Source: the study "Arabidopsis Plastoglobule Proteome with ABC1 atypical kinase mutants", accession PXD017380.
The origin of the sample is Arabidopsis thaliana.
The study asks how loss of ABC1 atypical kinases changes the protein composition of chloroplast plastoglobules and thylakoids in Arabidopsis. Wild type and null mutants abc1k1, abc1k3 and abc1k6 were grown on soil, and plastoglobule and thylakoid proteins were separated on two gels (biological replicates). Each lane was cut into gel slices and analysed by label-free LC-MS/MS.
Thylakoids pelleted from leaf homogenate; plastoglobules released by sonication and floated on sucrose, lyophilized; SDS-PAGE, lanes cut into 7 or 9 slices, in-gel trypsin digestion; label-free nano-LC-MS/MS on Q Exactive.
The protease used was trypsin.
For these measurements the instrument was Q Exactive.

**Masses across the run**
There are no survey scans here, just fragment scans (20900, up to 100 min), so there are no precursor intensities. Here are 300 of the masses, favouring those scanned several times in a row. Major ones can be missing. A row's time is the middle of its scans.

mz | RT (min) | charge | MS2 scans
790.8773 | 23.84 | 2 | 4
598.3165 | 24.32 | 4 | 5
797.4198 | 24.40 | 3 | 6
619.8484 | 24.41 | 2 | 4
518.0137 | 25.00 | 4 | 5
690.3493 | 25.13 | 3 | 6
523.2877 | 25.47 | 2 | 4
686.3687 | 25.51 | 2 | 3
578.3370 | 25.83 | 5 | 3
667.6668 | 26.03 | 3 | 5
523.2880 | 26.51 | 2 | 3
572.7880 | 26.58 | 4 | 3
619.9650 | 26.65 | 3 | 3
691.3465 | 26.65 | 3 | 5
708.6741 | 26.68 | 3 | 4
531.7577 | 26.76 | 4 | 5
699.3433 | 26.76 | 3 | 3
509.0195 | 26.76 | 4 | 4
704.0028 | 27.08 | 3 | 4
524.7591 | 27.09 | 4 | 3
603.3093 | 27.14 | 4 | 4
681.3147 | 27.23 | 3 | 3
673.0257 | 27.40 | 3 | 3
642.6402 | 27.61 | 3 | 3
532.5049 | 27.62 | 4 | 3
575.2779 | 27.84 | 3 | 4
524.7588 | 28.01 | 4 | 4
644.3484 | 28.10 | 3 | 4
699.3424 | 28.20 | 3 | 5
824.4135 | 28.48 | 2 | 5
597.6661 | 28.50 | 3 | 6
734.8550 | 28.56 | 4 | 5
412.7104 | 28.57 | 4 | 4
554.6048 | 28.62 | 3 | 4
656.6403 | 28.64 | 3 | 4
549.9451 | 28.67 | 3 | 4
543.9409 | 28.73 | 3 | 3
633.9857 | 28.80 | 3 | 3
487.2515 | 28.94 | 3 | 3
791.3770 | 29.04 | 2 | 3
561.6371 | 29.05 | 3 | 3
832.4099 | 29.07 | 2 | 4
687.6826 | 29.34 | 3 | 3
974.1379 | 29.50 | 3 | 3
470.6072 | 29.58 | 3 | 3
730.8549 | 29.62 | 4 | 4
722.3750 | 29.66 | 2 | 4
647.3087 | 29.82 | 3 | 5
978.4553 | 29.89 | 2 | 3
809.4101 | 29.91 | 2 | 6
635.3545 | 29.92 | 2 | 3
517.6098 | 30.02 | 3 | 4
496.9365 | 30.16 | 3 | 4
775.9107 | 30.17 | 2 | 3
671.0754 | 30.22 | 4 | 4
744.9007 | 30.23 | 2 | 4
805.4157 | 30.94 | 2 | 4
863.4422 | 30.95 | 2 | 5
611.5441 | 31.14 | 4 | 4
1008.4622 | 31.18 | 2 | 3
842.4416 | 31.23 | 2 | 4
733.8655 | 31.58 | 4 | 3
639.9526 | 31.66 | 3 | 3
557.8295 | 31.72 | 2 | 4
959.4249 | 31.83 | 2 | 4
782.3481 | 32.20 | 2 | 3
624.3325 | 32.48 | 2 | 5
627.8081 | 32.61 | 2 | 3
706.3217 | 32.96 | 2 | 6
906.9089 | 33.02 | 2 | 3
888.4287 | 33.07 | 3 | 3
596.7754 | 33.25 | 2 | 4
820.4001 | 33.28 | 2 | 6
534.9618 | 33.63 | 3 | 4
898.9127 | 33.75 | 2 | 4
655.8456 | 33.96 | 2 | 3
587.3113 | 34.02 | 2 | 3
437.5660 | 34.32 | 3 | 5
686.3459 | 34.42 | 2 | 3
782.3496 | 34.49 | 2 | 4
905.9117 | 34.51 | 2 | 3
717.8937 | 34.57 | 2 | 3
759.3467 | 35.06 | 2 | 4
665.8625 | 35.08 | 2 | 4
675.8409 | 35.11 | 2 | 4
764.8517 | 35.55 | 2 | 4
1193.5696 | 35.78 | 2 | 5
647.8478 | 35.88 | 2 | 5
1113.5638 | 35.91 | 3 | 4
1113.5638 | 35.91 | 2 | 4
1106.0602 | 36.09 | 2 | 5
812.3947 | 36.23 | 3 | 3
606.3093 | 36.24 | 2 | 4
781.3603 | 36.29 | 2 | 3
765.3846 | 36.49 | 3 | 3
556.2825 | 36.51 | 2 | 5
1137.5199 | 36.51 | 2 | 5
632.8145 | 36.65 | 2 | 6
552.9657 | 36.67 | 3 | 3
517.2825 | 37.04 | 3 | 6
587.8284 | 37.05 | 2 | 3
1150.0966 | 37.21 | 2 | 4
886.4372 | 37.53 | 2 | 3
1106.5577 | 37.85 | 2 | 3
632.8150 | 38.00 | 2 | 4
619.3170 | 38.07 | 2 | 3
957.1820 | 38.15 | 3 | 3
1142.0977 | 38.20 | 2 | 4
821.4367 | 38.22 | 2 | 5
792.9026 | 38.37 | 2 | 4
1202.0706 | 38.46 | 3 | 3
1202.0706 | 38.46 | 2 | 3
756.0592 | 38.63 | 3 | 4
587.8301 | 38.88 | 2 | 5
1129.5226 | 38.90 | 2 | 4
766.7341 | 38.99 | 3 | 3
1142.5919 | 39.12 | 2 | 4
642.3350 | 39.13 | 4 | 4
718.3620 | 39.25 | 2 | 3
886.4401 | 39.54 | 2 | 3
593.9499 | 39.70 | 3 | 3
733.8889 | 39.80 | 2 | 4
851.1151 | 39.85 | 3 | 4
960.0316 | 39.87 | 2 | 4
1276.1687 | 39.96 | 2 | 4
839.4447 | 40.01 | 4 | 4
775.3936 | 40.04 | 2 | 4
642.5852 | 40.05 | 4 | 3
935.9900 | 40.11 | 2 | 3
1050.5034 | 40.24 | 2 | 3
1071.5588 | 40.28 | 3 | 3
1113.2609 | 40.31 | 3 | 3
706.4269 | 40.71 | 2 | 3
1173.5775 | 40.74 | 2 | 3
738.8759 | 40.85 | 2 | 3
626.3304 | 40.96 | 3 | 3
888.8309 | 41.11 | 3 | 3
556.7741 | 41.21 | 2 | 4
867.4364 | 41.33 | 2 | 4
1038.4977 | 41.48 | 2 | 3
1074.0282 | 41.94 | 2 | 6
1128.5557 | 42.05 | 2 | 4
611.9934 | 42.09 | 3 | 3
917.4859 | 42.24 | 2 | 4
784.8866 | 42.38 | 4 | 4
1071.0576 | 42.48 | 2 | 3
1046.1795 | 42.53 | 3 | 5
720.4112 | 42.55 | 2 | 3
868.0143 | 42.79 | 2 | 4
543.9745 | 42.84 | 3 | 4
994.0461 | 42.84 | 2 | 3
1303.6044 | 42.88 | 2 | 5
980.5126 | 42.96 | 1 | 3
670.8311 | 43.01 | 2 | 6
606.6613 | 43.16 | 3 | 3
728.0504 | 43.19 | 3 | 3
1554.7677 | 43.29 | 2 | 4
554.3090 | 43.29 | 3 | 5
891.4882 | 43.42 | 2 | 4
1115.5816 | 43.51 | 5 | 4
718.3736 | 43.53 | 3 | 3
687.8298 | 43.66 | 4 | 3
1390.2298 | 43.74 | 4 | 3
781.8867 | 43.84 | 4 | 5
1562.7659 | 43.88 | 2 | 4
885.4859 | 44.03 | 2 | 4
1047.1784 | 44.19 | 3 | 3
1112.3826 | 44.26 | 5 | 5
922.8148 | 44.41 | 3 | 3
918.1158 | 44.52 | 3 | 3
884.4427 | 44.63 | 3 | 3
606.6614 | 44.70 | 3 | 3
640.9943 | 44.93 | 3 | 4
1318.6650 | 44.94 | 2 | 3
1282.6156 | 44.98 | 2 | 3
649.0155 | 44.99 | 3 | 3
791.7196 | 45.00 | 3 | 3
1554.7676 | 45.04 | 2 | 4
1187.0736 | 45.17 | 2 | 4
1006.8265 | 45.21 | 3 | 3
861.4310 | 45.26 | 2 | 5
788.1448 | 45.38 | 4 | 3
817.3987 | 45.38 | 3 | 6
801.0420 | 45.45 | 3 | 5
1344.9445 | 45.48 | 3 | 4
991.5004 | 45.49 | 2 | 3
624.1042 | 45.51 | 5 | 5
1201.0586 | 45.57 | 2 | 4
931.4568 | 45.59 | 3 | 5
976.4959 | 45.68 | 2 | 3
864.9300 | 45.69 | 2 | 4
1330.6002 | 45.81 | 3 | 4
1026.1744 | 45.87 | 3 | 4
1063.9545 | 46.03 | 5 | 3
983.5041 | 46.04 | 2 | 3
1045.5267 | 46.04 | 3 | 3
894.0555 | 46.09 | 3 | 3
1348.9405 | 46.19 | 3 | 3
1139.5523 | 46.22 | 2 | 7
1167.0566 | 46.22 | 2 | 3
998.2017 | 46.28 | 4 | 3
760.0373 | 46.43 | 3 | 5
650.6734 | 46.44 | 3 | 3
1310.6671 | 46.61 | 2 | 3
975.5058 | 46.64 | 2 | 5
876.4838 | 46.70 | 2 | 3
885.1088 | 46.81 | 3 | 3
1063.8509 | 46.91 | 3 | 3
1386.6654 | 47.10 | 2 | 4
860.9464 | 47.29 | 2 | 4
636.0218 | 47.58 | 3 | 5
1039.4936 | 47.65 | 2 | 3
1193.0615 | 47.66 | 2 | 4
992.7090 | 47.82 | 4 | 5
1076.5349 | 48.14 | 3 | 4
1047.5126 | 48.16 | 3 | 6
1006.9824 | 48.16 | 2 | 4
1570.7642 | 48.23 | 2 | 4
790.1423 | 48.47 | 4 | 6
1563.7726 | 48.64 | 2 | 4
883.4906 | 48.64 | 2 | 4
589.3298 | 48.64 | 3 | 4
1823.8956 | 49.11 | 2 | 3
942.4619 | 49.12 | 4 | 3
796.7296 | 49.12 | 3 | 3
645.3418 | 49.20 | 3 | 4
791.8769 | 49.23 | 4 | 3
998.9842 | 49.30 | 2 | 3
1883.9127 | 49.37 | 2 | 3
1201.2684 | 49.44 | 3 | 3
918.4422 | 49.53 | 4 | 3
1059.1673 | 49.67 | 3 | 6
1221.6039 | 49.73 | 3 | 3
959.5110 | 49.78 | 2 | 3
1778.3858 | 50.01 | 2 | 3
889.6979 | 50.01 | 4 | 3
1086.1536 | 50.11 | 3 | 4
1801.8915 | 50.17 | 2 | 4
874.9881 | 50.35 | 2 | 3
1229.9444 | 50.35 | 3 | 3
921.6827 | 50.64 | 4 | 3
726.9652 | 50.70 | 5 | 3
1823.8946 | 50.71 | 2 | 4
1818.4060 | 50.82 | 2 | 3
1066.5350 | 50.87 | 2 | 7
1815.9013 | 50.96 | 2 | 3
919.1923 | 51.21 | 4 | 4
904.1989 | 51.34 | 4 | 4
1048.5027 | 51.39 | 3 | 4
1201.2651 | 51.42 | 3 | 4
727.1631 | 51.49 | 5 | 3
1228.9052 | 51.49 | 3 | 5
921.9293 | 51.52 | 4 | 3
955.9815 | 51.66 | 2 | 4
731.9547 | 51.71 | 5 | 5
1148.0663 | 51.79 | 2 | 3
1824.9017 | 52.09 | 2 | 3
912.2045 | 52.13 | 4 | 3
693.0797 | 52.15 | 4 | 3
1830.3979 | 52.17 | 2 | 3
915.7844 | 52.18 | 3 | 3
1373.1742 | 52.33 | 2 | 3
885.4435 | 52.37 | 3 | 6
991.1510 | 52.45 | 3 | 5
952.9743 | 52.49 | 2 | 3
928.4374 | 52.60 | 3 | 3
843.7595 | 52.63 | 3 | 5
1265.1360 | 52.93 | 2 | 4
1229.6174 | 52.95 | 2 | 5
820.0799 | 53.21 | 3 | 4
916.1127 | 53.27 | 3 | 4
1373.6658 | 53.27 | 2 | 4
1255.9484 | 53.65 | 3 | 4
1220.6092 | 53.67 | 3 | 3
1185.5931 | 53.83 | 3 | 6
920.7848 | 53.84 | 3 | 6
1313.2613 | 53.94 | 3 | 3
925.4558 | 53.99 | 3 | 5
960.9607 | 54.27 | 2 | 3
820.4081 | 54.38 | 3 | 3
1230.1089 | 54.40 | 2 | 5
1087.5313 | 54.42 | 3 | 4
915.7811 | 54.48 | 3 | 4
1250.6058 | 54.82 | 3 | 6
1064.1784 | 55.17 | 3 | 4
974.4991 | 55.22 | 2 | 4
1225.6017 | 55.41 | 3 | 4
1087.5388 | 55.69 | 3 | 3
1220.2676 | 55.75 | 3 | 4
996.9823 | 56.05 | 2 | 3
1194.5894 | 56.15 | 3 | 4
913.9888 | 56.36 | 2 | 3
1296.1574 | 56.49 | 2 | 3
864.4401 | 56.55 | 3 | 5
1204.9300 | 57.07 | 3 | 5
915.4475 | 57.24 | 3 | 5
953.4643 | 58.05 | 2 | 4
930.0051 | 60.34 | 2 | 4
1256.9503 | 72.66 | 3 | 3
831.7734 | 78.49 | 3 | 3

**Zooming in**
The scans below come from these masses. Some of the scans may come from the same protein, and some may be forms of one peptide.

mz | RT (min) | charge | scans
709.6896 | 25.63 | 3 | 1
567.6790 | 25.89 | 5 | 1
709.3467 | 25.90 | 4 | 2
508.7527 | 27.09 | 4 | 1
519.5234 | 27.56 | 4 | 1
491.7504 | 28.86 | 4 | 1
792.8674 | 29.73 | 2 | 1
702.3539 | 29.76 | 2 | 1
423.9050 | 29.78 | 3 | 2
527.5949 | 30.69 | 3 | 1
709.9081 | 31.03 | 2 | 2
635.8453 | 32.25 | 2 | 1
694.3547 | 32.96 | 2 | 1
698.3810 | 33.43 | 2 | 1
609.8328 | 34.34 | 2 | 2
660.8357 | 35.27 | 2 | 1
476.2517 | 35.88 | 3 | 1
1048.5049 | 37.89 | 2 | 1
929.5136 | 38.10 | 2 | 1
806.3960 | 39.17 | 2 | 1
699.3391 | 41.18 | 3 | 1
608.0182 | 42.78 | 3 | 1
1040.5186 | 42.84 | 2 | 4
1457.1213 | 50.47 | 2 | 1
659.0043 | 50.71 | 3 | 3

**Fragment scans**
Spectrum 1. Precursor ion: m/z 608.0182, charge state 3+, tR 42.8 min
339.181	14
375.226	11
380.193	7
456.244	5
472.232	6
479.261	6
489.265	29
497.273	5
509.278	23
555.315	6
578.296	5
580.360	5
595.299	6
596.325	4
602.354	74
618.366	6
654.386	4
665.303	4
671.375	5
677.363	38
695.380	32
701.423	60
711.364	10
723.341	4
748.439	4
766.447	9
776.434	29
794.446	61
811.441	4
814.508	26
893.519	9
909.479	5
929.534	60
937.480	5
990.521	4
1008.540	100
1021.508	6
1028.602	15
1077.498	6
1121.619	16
Plausible peptides:
- VPTPNVSVVDLVINVEK: 0.98
Peak assignments:
m/z 1008.54: b10
m/z 602.35: y5
m/z 794.45: b8
m/z 701.42: y6
m/z 929.53: y8
m/z 677.36: b7-18
m/z 695.38: b7
m/z 776.43: b8-18
m/z 489.27: y4
m/z 814.51: y7
m/z 509.28: b5
m/z 1121.62: b11
m/z 1028.60: y9
m/z 375.23: y3
m/z 893.52: b9
m/z 766.45: a8
m/z 497.27: PNVSV internal
m/z 456.24: INVE internal
m/z 990.52: b10-18

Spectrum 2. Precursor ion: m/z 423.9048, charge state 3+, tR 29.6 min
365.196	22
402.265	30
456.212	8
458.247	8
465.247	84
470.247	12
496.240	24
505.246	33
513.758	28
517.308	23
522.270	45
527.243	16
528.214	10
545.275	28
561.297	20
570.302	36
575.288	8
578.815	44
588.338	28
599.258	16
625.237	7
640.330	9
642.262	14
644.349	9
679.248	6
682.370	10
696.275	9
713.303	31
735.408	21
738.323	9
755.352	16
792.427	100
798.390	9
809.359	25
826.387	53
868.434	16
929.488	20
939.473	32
Plausible peptides:
- LLNHGFADAIAK: 0.99
Peak assignments:
m/z 792.43: y8
m/z 465.25: y9^2
m/z 522.27: y10^2
m/z 578.82: y11^2
m/z 570.30: y11-17^2
m/z 939.47: b9
m/z 588.34: y6
m/z 513.76: y10-17^2
m/z 365.20: LNH internal
m/z 735.41: y7
m/z 929.49: y9
m/z 868.43: b8
m/z 682.37: b6

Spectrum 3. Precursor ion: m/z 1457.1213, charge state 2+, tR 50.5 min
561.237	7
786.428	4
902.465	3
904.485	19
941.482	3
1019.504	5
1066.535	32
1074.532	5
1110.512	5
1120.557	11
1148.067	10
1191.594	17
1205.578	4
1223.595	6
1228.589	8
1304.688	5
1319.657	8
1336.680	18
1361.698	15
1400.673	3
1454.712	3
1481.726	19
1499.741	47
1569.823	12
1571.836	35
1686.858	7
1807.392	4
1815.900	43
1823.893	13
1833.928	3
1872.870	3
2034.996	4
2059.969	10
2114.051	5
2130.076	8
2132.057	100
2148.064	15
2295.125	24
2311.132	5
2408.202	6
Plausible peptides: no peptide assigned

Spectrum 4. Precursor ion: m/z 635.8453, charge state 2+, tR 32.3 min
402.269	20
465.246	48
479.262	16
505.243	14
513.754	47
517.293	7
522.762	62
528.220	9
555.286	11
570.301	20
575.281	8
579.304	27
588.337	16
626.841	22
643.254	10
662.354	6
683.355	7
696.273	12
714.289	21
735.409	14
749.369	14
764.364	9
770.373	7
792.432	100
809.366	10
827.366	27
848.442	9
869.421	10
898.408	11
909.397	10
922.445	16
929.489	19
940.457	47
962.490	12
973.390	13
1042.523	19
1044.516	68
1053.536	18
Compared with scan 2, this peptide measures about 0.98 Da heavier. The peaks in common include that scan's y6, y7, y8, y9 and y9^2. Moved by the same mass, divided by the ion's charge: that scan's b6 to 683.36, b8 to 869.42, b9 to 940.46, y10^2 to 522.76, y11^2 to 579.30.
Plausible peptides:
- LLN[Deamidated]HGFADAIAK: 0.99
Peak assignments:
m/z 792.43: y8
m/z 1044.52: y10
m/z 522.76: y10^2
m/z 465.25: y9^2
m/z 513.75: y10-18^2
m/z 940.46: b9
m/z 579.30: y11^2
m/z 626.84: parent-18^2
m/z 570.30: y11-18^2
m/z 402.27: y4
m/z 929.49: y9
m/z 1053.54: b10
m/z 588.34: y6
m/z 479.26: b4
m/z 922.45: b9-18
m/z 735.41: y7
m/z 869.42: b8
m/z 517.29: y5
m/z 683.36: b6

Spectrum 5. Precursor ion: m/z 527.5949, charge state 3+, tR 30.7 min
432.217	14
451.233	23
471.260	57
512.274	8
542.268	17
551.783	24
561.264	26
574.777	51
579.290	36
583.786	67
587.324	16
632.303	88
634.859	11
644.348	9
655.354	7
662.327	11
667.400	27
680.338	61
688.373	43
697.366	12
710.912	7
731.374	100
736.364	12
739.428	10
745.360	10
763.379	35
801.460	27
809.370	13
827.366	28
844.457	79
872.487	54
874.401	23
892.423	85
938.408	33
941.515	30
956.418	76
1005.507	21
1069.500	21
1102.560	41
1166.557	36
Plausible peptides:
- VVSEPIEM[Oxidation]TQEFR: 0.99
Peak assignments:
m/z 892.42: y7-64
m/z 956.42: y7
m/z 583.79: y9^2
m/z 680.34: y5
m/z 574.78: y9-18^2
m/z 1102.56: y9-64
m/z 1166.56: y9
m/z 579.29: y4
m/z 763.38: y6-64
m/z 938.41: y7-18
m/z 827.37: y6
m/z 551.78: y9-64^2
m/z 451.23: y3
m/z 1005.51: y8-64
m/z 1069.50: y8
m/z 809.37: y6-18
m/z 662.33: y5-18
m/z 512.27: b5

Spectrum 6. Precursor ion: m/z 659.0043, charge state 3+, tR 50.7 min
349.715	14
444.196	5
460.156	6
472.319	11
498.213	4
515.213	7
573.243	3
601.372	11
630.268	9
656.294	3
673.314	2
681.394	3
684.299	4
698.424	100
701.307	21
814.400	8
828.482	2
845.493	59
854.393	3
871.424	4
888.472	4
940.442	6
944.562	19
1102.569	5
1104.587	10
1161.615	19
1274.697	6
Plausible peptides:
- ERMFKPALSTIITDNSK with an aluminium ion in place of three protons (+23.958 Da); the site is not settled: 0.40
- something else: 0.60
Peak assignments:
m/z 701.31: y6
m/z 1161.62: b10
m/z 814.40: y7
m/z 1274.70: b11
m/z 871.42: b15^2

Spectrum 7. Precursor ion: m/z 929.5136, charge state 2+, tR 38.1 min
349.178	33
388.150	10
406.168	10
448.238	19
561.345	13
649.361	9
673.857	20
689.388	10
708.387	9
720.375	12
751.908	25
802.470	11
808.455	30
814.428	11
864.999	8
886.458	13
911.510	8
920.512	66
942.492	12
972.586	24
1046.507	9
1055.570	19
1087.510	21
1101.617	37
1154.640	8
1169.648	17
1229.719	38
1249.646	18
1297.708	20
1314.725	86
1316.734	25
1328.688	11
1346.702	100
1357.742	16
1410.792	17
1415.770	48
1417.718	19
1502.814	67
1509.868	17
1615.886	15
Plausible peptides:
- ELLSGEKEGLLQLVSDK: 0.99
Peak assignments:
m/z 1502.81: y14
m/z 920.51: parent-18^2
m/z 1415.77: y13
m/z 1229.72: y11
m/z 1101.62: y10
m/z 349.18: y3
m/z 808.46: y15^2
m/z 751.91: y14^2
m/z 972.59: y9
m/z 1297.71: b12
m/z 448.24: y4
m/z 1410.79: b13
m/z 1169.65: b11
m/z 1509.87: b14
m/z 1615.89: y15
m/z 886.46: b8
m/z 802.47: y7
m/z 689.39: y6
m/z 708.39: y13^2
m/z 649.36: b12^2
m/z 865.00: y16^2

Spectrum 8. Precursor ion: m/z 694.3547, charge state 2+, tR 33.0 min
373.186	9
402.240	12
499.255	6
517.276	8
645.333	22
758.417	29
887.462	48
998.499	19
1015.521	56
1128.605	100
Plausible peptides:
- MQLQEIQDNIR: 0.99
Peak assignments:
m/z 1128.61: y9
m/z 1015.52: y8
m/z 887.46: y7
m/z 758.42: y6
m/z 645.33: y5
m/z 998.50: y8-17
m/z 517.28: y4
m/z 499.26: QLQE internal

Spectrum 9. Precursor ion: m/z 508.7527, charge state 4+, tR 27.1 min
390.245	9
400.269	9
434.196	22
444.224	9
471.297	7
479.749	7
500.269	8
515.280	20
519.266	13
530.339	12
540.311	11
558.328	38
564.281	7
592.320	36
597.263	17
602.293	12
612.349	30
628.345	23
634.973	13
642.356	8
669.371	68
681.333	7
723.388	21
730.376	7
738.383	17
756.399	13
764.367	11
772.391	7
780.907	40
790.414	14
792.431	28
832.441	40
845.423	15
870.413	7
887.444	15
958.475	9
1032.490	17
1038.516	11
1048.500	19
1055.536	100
Plausible peptides:
- LNDEDYVKPAMQTHVGSK: 0.99
Peak assignments:
m/z 1055.54: y10
m/z 780.91: y14^2
m/z 592.32: y11^2
m/z 628.35: y6
m/z 723.39: y13^2
m/z 738.38: y7-18
m/z 887.44: y8
m/z 845.42: y15^2
m/z 756.40: y7
m/z 519.27: y10-18^2
m/z 602.29: y16^3
m/z 1038.52: y10-17
m/z 444.22: y8^2
m/z 958.48: y9
m/z 870.41: y8-17
m/z 479.75: y9^2
m/z 564.28: b10-18^2
m/z 772.39: y14-17^2

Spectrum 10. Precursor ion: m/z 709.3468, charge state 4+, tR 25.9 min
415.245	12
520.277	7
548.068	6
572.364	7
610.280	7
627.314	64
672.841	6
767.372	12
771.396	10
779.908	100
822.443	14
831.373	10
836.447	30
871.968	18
Plausible peptides:
- KIERPAPHSQLDADLAGGM[Oxidation]GM[Oxidation]PDNGPK: 0.60
- something else: 0.40
Peak assignments:
m/z 779.91: b14^2
m/z 627.31: y6
m/z 836.45: b15^2
m/z 871.97: b16^2
m/z 767.37: y8-64
m/z 831.37: y8
m/z 771.40: b14-17^2
m/z 520.28: b14^3

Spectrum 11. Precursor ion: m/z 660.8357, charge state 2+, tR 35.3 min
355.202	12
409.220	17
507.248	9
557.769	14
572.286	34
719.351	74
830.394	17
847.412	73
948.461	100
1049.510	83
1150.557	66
Plausible peptides:
- GLTTTQFYFSR: 0.99
Peak assignments:
m/z 948.46: y7
m/z 1049.51: y8
m/z 719.35: y5
m/z 847.41: y6
m/z 1150.56: y9
m/z 572.29: y4
m/z 409.22: y3
m/z 355.20: b4-18

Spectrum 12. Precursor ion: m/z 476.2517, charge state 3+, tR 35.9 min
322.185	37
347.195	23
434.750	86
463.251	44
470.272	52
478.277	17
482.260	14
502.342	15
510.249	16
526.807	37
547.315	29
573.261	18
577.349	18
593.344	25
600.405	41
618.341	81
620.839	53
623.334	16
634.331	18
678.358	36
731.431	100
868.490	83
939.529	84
Plausible peptides:
- ADGMIAHLASLAEK: 0.99
Peak assignments:
m/z 731.43: y7
m/z 434.75: y8^2
m/z 939.53: y9
m/z 868.49: y8
m/z 618.34: y6
m/z 620.84: y12^2
m/z 470.27: y9^2
m/z 526.81: y10^2
m/z 678.36: y13^2
m/z 547.32: y5
m/z 347.20: y3

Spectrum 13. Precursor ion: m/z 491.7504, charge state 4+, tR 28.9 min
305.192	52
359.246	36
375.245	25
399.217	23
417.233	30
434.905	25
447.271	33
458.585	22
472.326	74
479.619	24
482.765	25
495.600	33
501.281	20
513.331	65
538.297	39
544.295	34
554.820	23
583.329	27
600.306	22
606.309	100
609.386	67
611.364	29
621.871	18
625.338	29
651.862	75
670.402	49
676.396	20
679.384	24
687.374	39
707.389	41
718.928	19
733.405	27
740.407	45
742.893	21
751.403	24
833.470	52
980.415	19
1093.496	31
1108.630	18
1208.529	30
Plausible peptides:
- FDAEQAH[Carbamidomethyl]GANSGIHIALR: 0.60
- something else: 0.40
Peak assignments:
m/z 606.31: y17^3
m/z 651.86: y12^2
m/z 472.33: y4
m/z 609.39: y5
m/z 305.19: y5^2
m/z 687.37: y13^2
m/z 359.25: y3
m/z 544.30: y15^3
m/z 434.91: y12^3
m/z 751.40: y14^2
m/z 554.82: y11^2
m/z 458.59: y13^3
m/z 742.89: y14-17^2
m/z 1108.63: y11

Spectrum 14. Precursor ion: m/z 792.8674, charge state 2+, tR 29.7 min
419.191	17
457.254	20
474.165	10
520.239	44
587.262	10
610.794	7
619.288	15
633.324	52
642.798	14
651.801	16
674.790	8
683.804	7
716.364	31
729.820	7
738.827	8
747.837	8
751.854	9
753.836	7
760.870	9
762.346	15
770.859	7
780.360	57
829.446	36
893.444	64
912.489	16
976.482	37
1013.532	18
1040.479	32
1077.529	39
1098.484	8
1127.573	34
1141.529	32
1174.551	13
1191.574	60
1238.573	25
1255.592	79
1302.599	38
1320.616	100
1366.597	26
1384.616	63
Plausible peptides:
- TVENTM[Oxidation]LM[Oxidation]LTEDR: 0.99
Peak assignments:
m/z 1320.62: y11-64
m/z 893.44: y7
m/z 1384.62: y11
m/z 1191.57: y10-64
m/z 780.36: y6
m/z 633.32: y5
m/z 520.24: y4
m/z 1077.53: y9-64
m/z 976.48: y8-64
m/z 829.45: y7-64
m/z 1040.48: y8
m/z 1141.53: y9
m/z 716.36: y6-64
m/z 1366.60: y11-18
m/z 419.19: y3
m/z 762.35: y6-18
m/z 619.29: y10-18^2
m/z 760.87: parent-64^2
m/z 683.80: y11-18^2

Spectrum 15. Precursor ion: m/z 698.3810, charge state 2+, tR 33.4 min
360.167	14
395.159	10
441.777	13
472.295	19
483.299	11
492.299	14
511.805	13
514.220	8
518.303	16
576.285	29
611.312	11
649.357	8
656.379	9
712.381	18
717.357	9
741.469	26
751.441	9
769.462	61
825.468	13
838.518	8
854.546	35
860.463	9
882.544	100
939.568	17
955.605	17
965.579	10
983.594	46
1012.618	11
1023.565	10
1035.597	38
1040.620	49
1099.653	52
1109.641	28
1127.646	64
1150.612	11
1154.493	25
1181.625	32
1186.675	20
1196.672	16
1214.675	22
Plausible peptides:
- TLTRPSILTGSSY: 0.99
Peak assignments:
m/z 882.54: b8
m/z 1127.65: b11
m/z 769.46: b7
m/z 1099.65: a11
m/z 1040.62: b10
m/z 983.59: b9
m/z 854.55: a8
m/z 1181.63: y11
m/z 1109.64: b11-18
m/z 741.47: a7
m/z 1214.68: b12
m/z 472.30: b4
m/z 955.61: a9
m/z 1196.67: b12-18
m/z 492.30: b9^2
m/z 441.78: b8^2
m/z 511.81: b10-18^2
m/z 483.30: b9-18^2
m/z 1012.62: a10
m/z 965.58: b9-18
m/z 395.16: y4-18
m/z 751.44: b7-18
m/z 656.38: b6
m/z 514.22: y5

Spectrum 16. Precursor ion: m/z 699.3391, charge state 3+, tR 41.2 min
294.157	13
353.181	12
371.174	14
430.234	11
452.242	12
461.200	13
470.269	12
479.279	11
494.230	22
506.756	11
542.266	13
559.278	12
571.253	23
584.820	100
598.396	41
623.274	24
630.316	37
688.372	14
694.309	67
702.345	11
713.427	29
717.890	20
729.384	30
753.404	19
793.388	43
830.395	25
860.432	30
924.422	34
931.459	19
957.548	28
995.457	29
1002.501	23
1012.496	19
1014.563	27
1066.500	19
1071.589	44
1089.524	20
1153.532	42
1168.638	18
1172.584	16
Plausible peptides:
- EGAIVSASDISAAMVAEAEM[Oxidation]K: 0.99
Peak assignments:
m/z 694.31: y6
m/z 793.39: y7
m/z 1153.53: y11
m/z 630.32: y6-64
m/z 924.42: y8
m/z 729.38: y7-64
m/z 995.46: y9
m/z 830.40: b9
m/z 623.27: y5
m/z 1002.50: y10-64
m/z 494.23: y4
m/z 1089.52: y11-64
m/z 931.46: y9-64
m/z 1066.50: y10
m/z 1012.50: b11-18
m/z 1172.58: b13
m/z 559.28: y5-64
m/z 353.18: b4-18
m/z 470.27: b5
m/z 430.23: y4-64

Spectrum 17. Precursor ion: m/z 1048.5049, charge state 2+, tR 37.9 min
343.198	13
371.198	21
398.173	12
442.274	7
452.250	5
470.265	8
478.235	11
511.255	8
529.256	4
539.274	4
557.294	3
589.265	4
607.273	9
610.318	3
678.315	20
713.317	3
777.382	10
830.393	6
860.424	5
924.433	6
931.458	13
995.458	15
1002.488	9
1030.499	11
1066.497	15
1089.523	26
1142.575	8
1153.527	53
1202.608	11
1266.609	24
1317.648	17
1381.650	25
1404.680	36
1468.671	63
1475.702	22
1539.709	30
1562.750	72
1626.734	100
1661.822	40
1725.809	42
The same neutral mass as scan 16, in a different charge state, but 3 min earlier. A modification may sit on another residue here, which would move the fragments between the two sites. The peaks in common include scan 16's b5, b9, y9, y10 and y11.
Plausible peptides:
- EGAIVSASDISAAM[Oxidation]VAEAEMK: 0.99
Peak assignments:
m/z 1626.73: y16
m/z 1562.75: y16-64
m/z 1468.67: y14
m/z 1153.53: y11
m/z 1725.81: y17
m/z 1661.82: y17-64
m/z 1404.68: y14-64
m/z 1539.71: y15
m/z 1089.52: y11-64
m/z 1381.65: y13
m/z 1266.61: y12
m/z 1475.70: y15-64
m/z 371.20: b4
m/z 678.32: y6
m/z 1317.65: y13-64
m/z 1066.50: y10
m/z 995.46: y9
m/z 931.46: y9-64
m/z 343.20: a4
m/z 1030.50: b11
m/z 1202.61: y12-64
m/z 478.24: y4
m/z 777.38: y7
m/z 607.27: y5
m/z 470.27: b5
m/z 830.39: b9
m/z 452.25: b5-18
m/z 860.42: y8-64
m/z 589.27: y5-18
m/z 557.29: b6
m/z 610.32: b7-18

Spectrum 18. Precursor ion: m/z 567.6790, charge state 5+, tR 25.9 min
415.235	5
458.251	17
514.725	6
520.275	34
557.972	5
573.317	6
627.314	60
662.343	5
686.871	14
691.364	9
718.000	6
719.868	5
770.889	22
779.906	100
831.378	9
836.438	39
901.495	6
Plausible peptides:
- KIERPAPHSQLDADLAGGM[Oxidation]GM[Oxidation]PDNGPK: 0.60
- something else: 0.40
Peak assignments:
m/z 779.91: b14^2
m/z 627.31: y6
m/z 836.44: b15^2
m/z 520.28: b14^3
m/z 770.89: b14-18^2
m/z 458.25: b12^3
m/z 686.87: b12^2
m/z 831.38: y8
m/z 415.24: y4
m/z 557.97: b15^3

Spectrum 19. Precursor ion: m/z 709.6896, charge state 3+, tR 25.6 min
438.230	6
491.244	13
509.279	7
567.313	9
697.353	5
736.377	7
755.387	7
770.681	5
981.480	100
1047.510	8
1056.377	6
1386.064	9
Plausible peptides:
- APPTAAPEPNTVPETSPTGHR: 0.90
Peak assignments:
m/z 981.48: y9
m/z 491.24: y9^2
m/z 567.31: y5
m/z 1047.51: b11
m/z 755.39: y7
m/z 509.28: b6
m/z 438.23: b5

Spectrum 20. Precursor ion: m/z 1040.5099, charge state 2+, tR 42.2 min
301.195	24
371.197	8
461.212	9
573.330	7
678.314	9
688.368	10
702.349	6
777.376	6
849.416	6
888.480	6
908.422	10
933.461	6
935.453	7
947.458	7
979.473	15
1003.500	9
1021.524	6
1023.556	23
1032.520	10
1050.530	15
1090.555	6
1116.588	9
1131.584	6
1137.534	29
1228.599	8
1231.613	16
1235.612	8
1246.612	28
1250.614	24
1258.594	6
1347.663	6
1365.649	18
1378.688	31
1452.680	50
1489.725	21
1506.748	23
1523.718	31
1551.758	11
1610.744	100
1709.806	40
Relative to scan 17, the neutral mass is about 15.99 Da lighter. The peaks in common include scan 17's b4, y6 and y7. Shifted by that mass: that scan's y9 to 979.47, y11 to 1137.53, y12 to 1250.61, y13 to 1365.65, y14 to 1452.68.
Plausible peptides:
- EGAIVSASDISAAMVAEAEMK: 0.99
Peak assignments:
m/z 1610.74: y16
m/z 1452.68: y14
m/z 1709.81: y17
m/z 1523.72: y15
m/z 1137.53: y11
m/z 1250.61: y12
m/z 1365.65: y13
m/z 979.47: y9
m/z 908.42: y8
m/z 678.31: y6
m/z 461.21: y4-17
m/z 371.20: b4
m/z 947.46: y19^2
m/z 777.38: y7

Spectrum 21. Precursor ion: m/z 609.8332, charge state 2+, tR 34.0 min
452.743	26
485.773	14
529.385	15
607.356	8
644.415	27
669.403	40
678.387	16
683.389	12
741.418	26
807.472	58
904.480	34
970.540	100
Plausible peptides:
- TFYYDILKR: 0.99
Peak assignments:
m/z 970.54: y7
m/z 807.47: y6
m/z 644.42: y5
m/z 529.39: y4
m/z 485.77: y7^2

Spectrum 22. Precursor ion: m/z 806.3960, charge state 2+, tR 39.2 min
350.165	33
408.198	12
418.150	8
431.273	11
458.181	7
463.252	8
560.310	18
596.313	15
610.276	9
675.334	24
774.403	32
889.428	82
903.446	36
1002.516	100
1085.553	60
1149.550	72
Plausible peptides:
- AMFLM[Oxidation]IDVDENVAK: 0.90
Peak assignments:
m/z 1002.52: y9
m/z 889.43: y8
m/z 1149.55: y10
m/z 1085.55: y10-64
m/z 774.40: y7
m/z 675.33: y6
m/z 560.31: y5
m/z 408.20: FLM[Oxidation] internal
m/z 610.28: b5

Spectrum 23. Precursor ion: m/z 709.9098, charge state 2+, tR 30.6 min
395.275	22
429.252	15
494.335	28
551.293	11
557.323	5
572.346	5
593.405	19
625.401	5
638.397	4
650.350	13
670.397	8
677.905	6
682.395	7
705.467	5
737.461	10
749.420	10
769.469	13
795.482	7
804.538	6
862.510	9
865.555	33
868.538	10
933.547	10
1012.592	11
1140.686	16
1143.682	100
Plausible peptides:
- M[Oxidation]KPLALVVGSKPY: 0.99
Peak assignments:
m/z 1143.68: y11
m/z 494.34: PLALV internal
m/z 593.41: PLALVV internal
m/z 1140.69: b11
m/z 769.47: b7
m/z 650.35: y6
m/z 1012.59: b10
m/z 868.54: b8
m/z 933.55: y9
m/z 749.42: y7
m/z 862.51: y8
m/z 670.40: b6
m/z 804.54: b8-64
m/z 705.47: b7-64
m/z 572.35: y11^2

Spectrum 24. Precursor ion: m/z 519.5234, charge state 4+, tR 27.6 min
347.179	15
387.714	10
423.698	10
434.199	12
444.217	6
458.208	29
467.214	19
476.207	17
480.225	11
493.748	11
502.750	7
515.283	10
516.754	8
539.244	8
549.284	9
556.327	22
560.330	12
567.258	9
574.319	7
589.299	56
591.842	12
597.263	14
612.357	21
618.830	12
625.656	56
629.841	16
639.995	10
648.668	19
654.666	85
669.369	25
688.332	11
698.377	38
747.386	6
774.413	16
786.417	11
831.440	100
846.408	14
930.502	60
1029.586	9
Plausible peptides:
- LSGGDHIHAGTVVGK[Carbamidomethyl]LEGDR: 0.90
Peak assignments:
m/z 831.44: y7
m/z 654.67: y19^3
m/z 930.50: y8
m/z 589.30: y5
m/z 625.66: y18^3
m/z 698.38: y13^2
m/z 458.21: y4-18
m/z 476.21: y4
m/z 629.84: y12^2
m/z 774.41: y6
m/z 515.28: y9^2
m/z 387.71: y6^2
m/z 567.26: b6
m/z 1029.59: y9

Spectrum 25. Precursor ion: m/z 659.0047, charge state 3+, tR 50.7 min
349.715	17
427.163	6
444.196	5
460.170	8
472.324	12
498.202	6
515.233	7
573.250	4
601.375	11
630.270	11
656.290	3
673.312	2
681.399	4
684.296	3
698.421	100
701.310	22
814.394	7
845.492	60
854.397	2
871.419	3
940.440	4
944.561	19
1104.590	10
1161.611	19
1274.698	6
Plausible peptides:
- ERMFKPALSTIITDNSK plus an aluminium ion in place of three protons (+23.958 Da), site not determined: 0.40
- something else: 0.60
Peak assignments:
m/z 701.31: y6
m/z 1161.61: b10
m/z 814.39: y7
m/z 1274.70: b11
m/z 871.42: b15^2

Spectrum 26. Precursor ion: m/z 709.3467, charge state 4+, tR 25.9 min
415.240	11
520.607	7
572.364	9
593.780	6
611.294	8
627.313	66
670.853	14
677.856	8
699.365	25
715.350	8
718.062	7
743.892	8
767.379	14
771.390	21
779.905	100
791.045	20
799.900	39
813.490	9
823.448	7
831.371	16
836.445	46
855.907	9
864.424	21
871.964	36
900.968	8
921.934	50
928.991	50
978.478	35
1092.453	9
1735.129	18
Plausible peptides:
- KIERPAPHSQLDADLAGGM[Oxidation]GM[Oxidation]PDNGPK: 0.60
- something else: 0.40
Peak assignments:
m/z 779.91: b14^2
m/z 627.31: y6
m/z 928.99: b18^2
m/z 836.45: b15^2
m/z 871.96: b16^2
m/z 771.39: b14-17^2
m/z 831.37: y8
m/z 1092.45: y11

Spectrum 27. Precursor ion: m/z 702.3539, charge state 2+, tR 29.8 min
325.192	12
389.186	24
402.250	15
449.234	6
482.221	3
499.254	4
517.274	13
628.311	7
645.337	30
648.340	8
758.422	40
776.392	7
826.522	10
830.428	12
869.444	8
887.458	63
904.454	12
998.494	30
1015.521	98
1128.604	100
Compared with scan 8, the neutral mass is about 16.00 Da heavier. Recurring here: scan 8's y4, y5, y6, y7, y8 and y9.
Plausible peptides:
- M[Oxidation]QLQEIQDNIR: 0.99
Peak assignments:
m/z 1128.60: y9
m/z 1015.52: y8
m/z 887.46: y7
m/z 758.42: y6
m/z 998.49: y8-17
m/z 645.34: y5
m/z 389.19: b3
m/z 402.25: y3
m/z 517.27: y4
m/z 869.44: y7-18
m/z 628.31: y5-17
m/z 499.25: y4-18

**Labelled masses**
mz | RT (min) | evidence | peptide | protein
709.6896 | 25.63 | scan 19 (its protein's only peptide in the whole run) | APPTAAPEPNTVPETSPTGHR | NATA1 (rests on one peptide)
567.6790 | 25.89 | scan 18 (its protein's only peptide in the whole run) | KIERPAPHSQLDADLAGGM[Oxidation]GM[Oxidation]PDNGPK (uncertain) | Expressed protein (Q9SJL4), if the peptide is right (rests on one peptide)
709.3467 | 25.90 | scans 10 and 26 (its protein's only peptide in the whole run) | KIERPAPHSQLDADLAGGM[Oxidation]GM[Oxidation]PDNGPK (uncertain) | Expressed protein (Q9SJL4), if the peptide is right (rests on one peptide)
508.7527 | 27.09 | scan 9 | LNDEDYVKPAMQTHVGSK | AMC4
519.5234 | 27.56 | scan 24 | LSGGDHIHAGTVVGK[Carbamidomethyl]LEGDR | rbcL
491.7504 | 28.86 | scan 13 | FDAEQAH[Carbamidomethyl]GANSGIHIALR (uncertain) | APX1, if the peptide is right
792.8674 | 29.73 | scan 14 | TVENTM[Oxidation]LM[Oxidation]LTEDR | CHLM
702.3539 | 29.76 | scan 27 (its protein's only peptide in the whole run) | M[Oxidation]QLQEIQDNIR | ORLIKE (or a close relative) (rests on one peptide)
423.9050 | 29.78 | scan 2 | LLNHGFADAIAK | TPT
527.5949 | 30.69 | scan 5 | VVSEPIEM[Oxidation]TQEFR | NAD9
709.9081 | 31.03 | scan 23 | M[Oxidation]KPLALVVGSKPY | FKBP17-2
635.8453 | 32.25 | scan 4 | LLN[Deamidated]HGFADAIAK | TPT
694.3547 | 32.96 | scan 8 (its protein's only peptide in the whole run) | MQLQEIQDNIR | ORLIKE (or a close relative) (rests on one peptide)
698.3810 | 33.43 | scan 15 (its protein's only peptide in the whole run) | TLTRPSILTGSSY | hypothetical protein (A0A7G2FHA4) (rests on one peptide)
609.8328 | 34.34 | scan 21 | TFYYDILKR | CHLM
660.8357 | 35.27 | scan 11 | GLTTTQFYFSR | CHLM
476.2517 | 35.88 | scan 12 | ADGMIAHLASLAEK | CHLM
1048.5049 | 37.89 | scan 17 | EGAIVSASDISAAM[Oxidation]VAEAEMK | CHLM
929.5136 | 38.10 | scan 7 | ELLSGEKEGLLQLVSDK | APX1
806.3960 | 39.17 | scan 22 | AMFLM[Oxidation]IDVDENVAK | RPL4
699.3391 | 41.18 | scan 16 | EGAIVSASDISAAMVAEAEM[Oxidation]K | CHLM
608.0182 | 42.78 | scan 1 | VPTPNVSVVDLVINVEK | GAPB
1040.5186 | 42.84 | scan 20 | EGAIVSASDISAAMVAEAEMK | CHLM
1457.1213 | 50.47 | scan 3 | unknown | -
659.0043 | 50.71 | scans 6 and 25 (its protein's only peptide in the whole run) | ERMFKPALSTIITDNSK with an aluminium ion in place of three protons (+23.958 Da) (unlocalised) (only a guess) | CBSCBSPB3, if the peptide is right (rests on one peptide)

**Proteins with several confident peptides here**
- Scans 11, 12, 14, 16, 17, 20 and 21: 5 peptides of Magnesium protoporphyrin IX methyltransferase, chloroplastic (CHLM, Q9SW18). These scans cover residues 129-141, 165-185, 227-240, 250-258 and 295-305 of its 312 residues.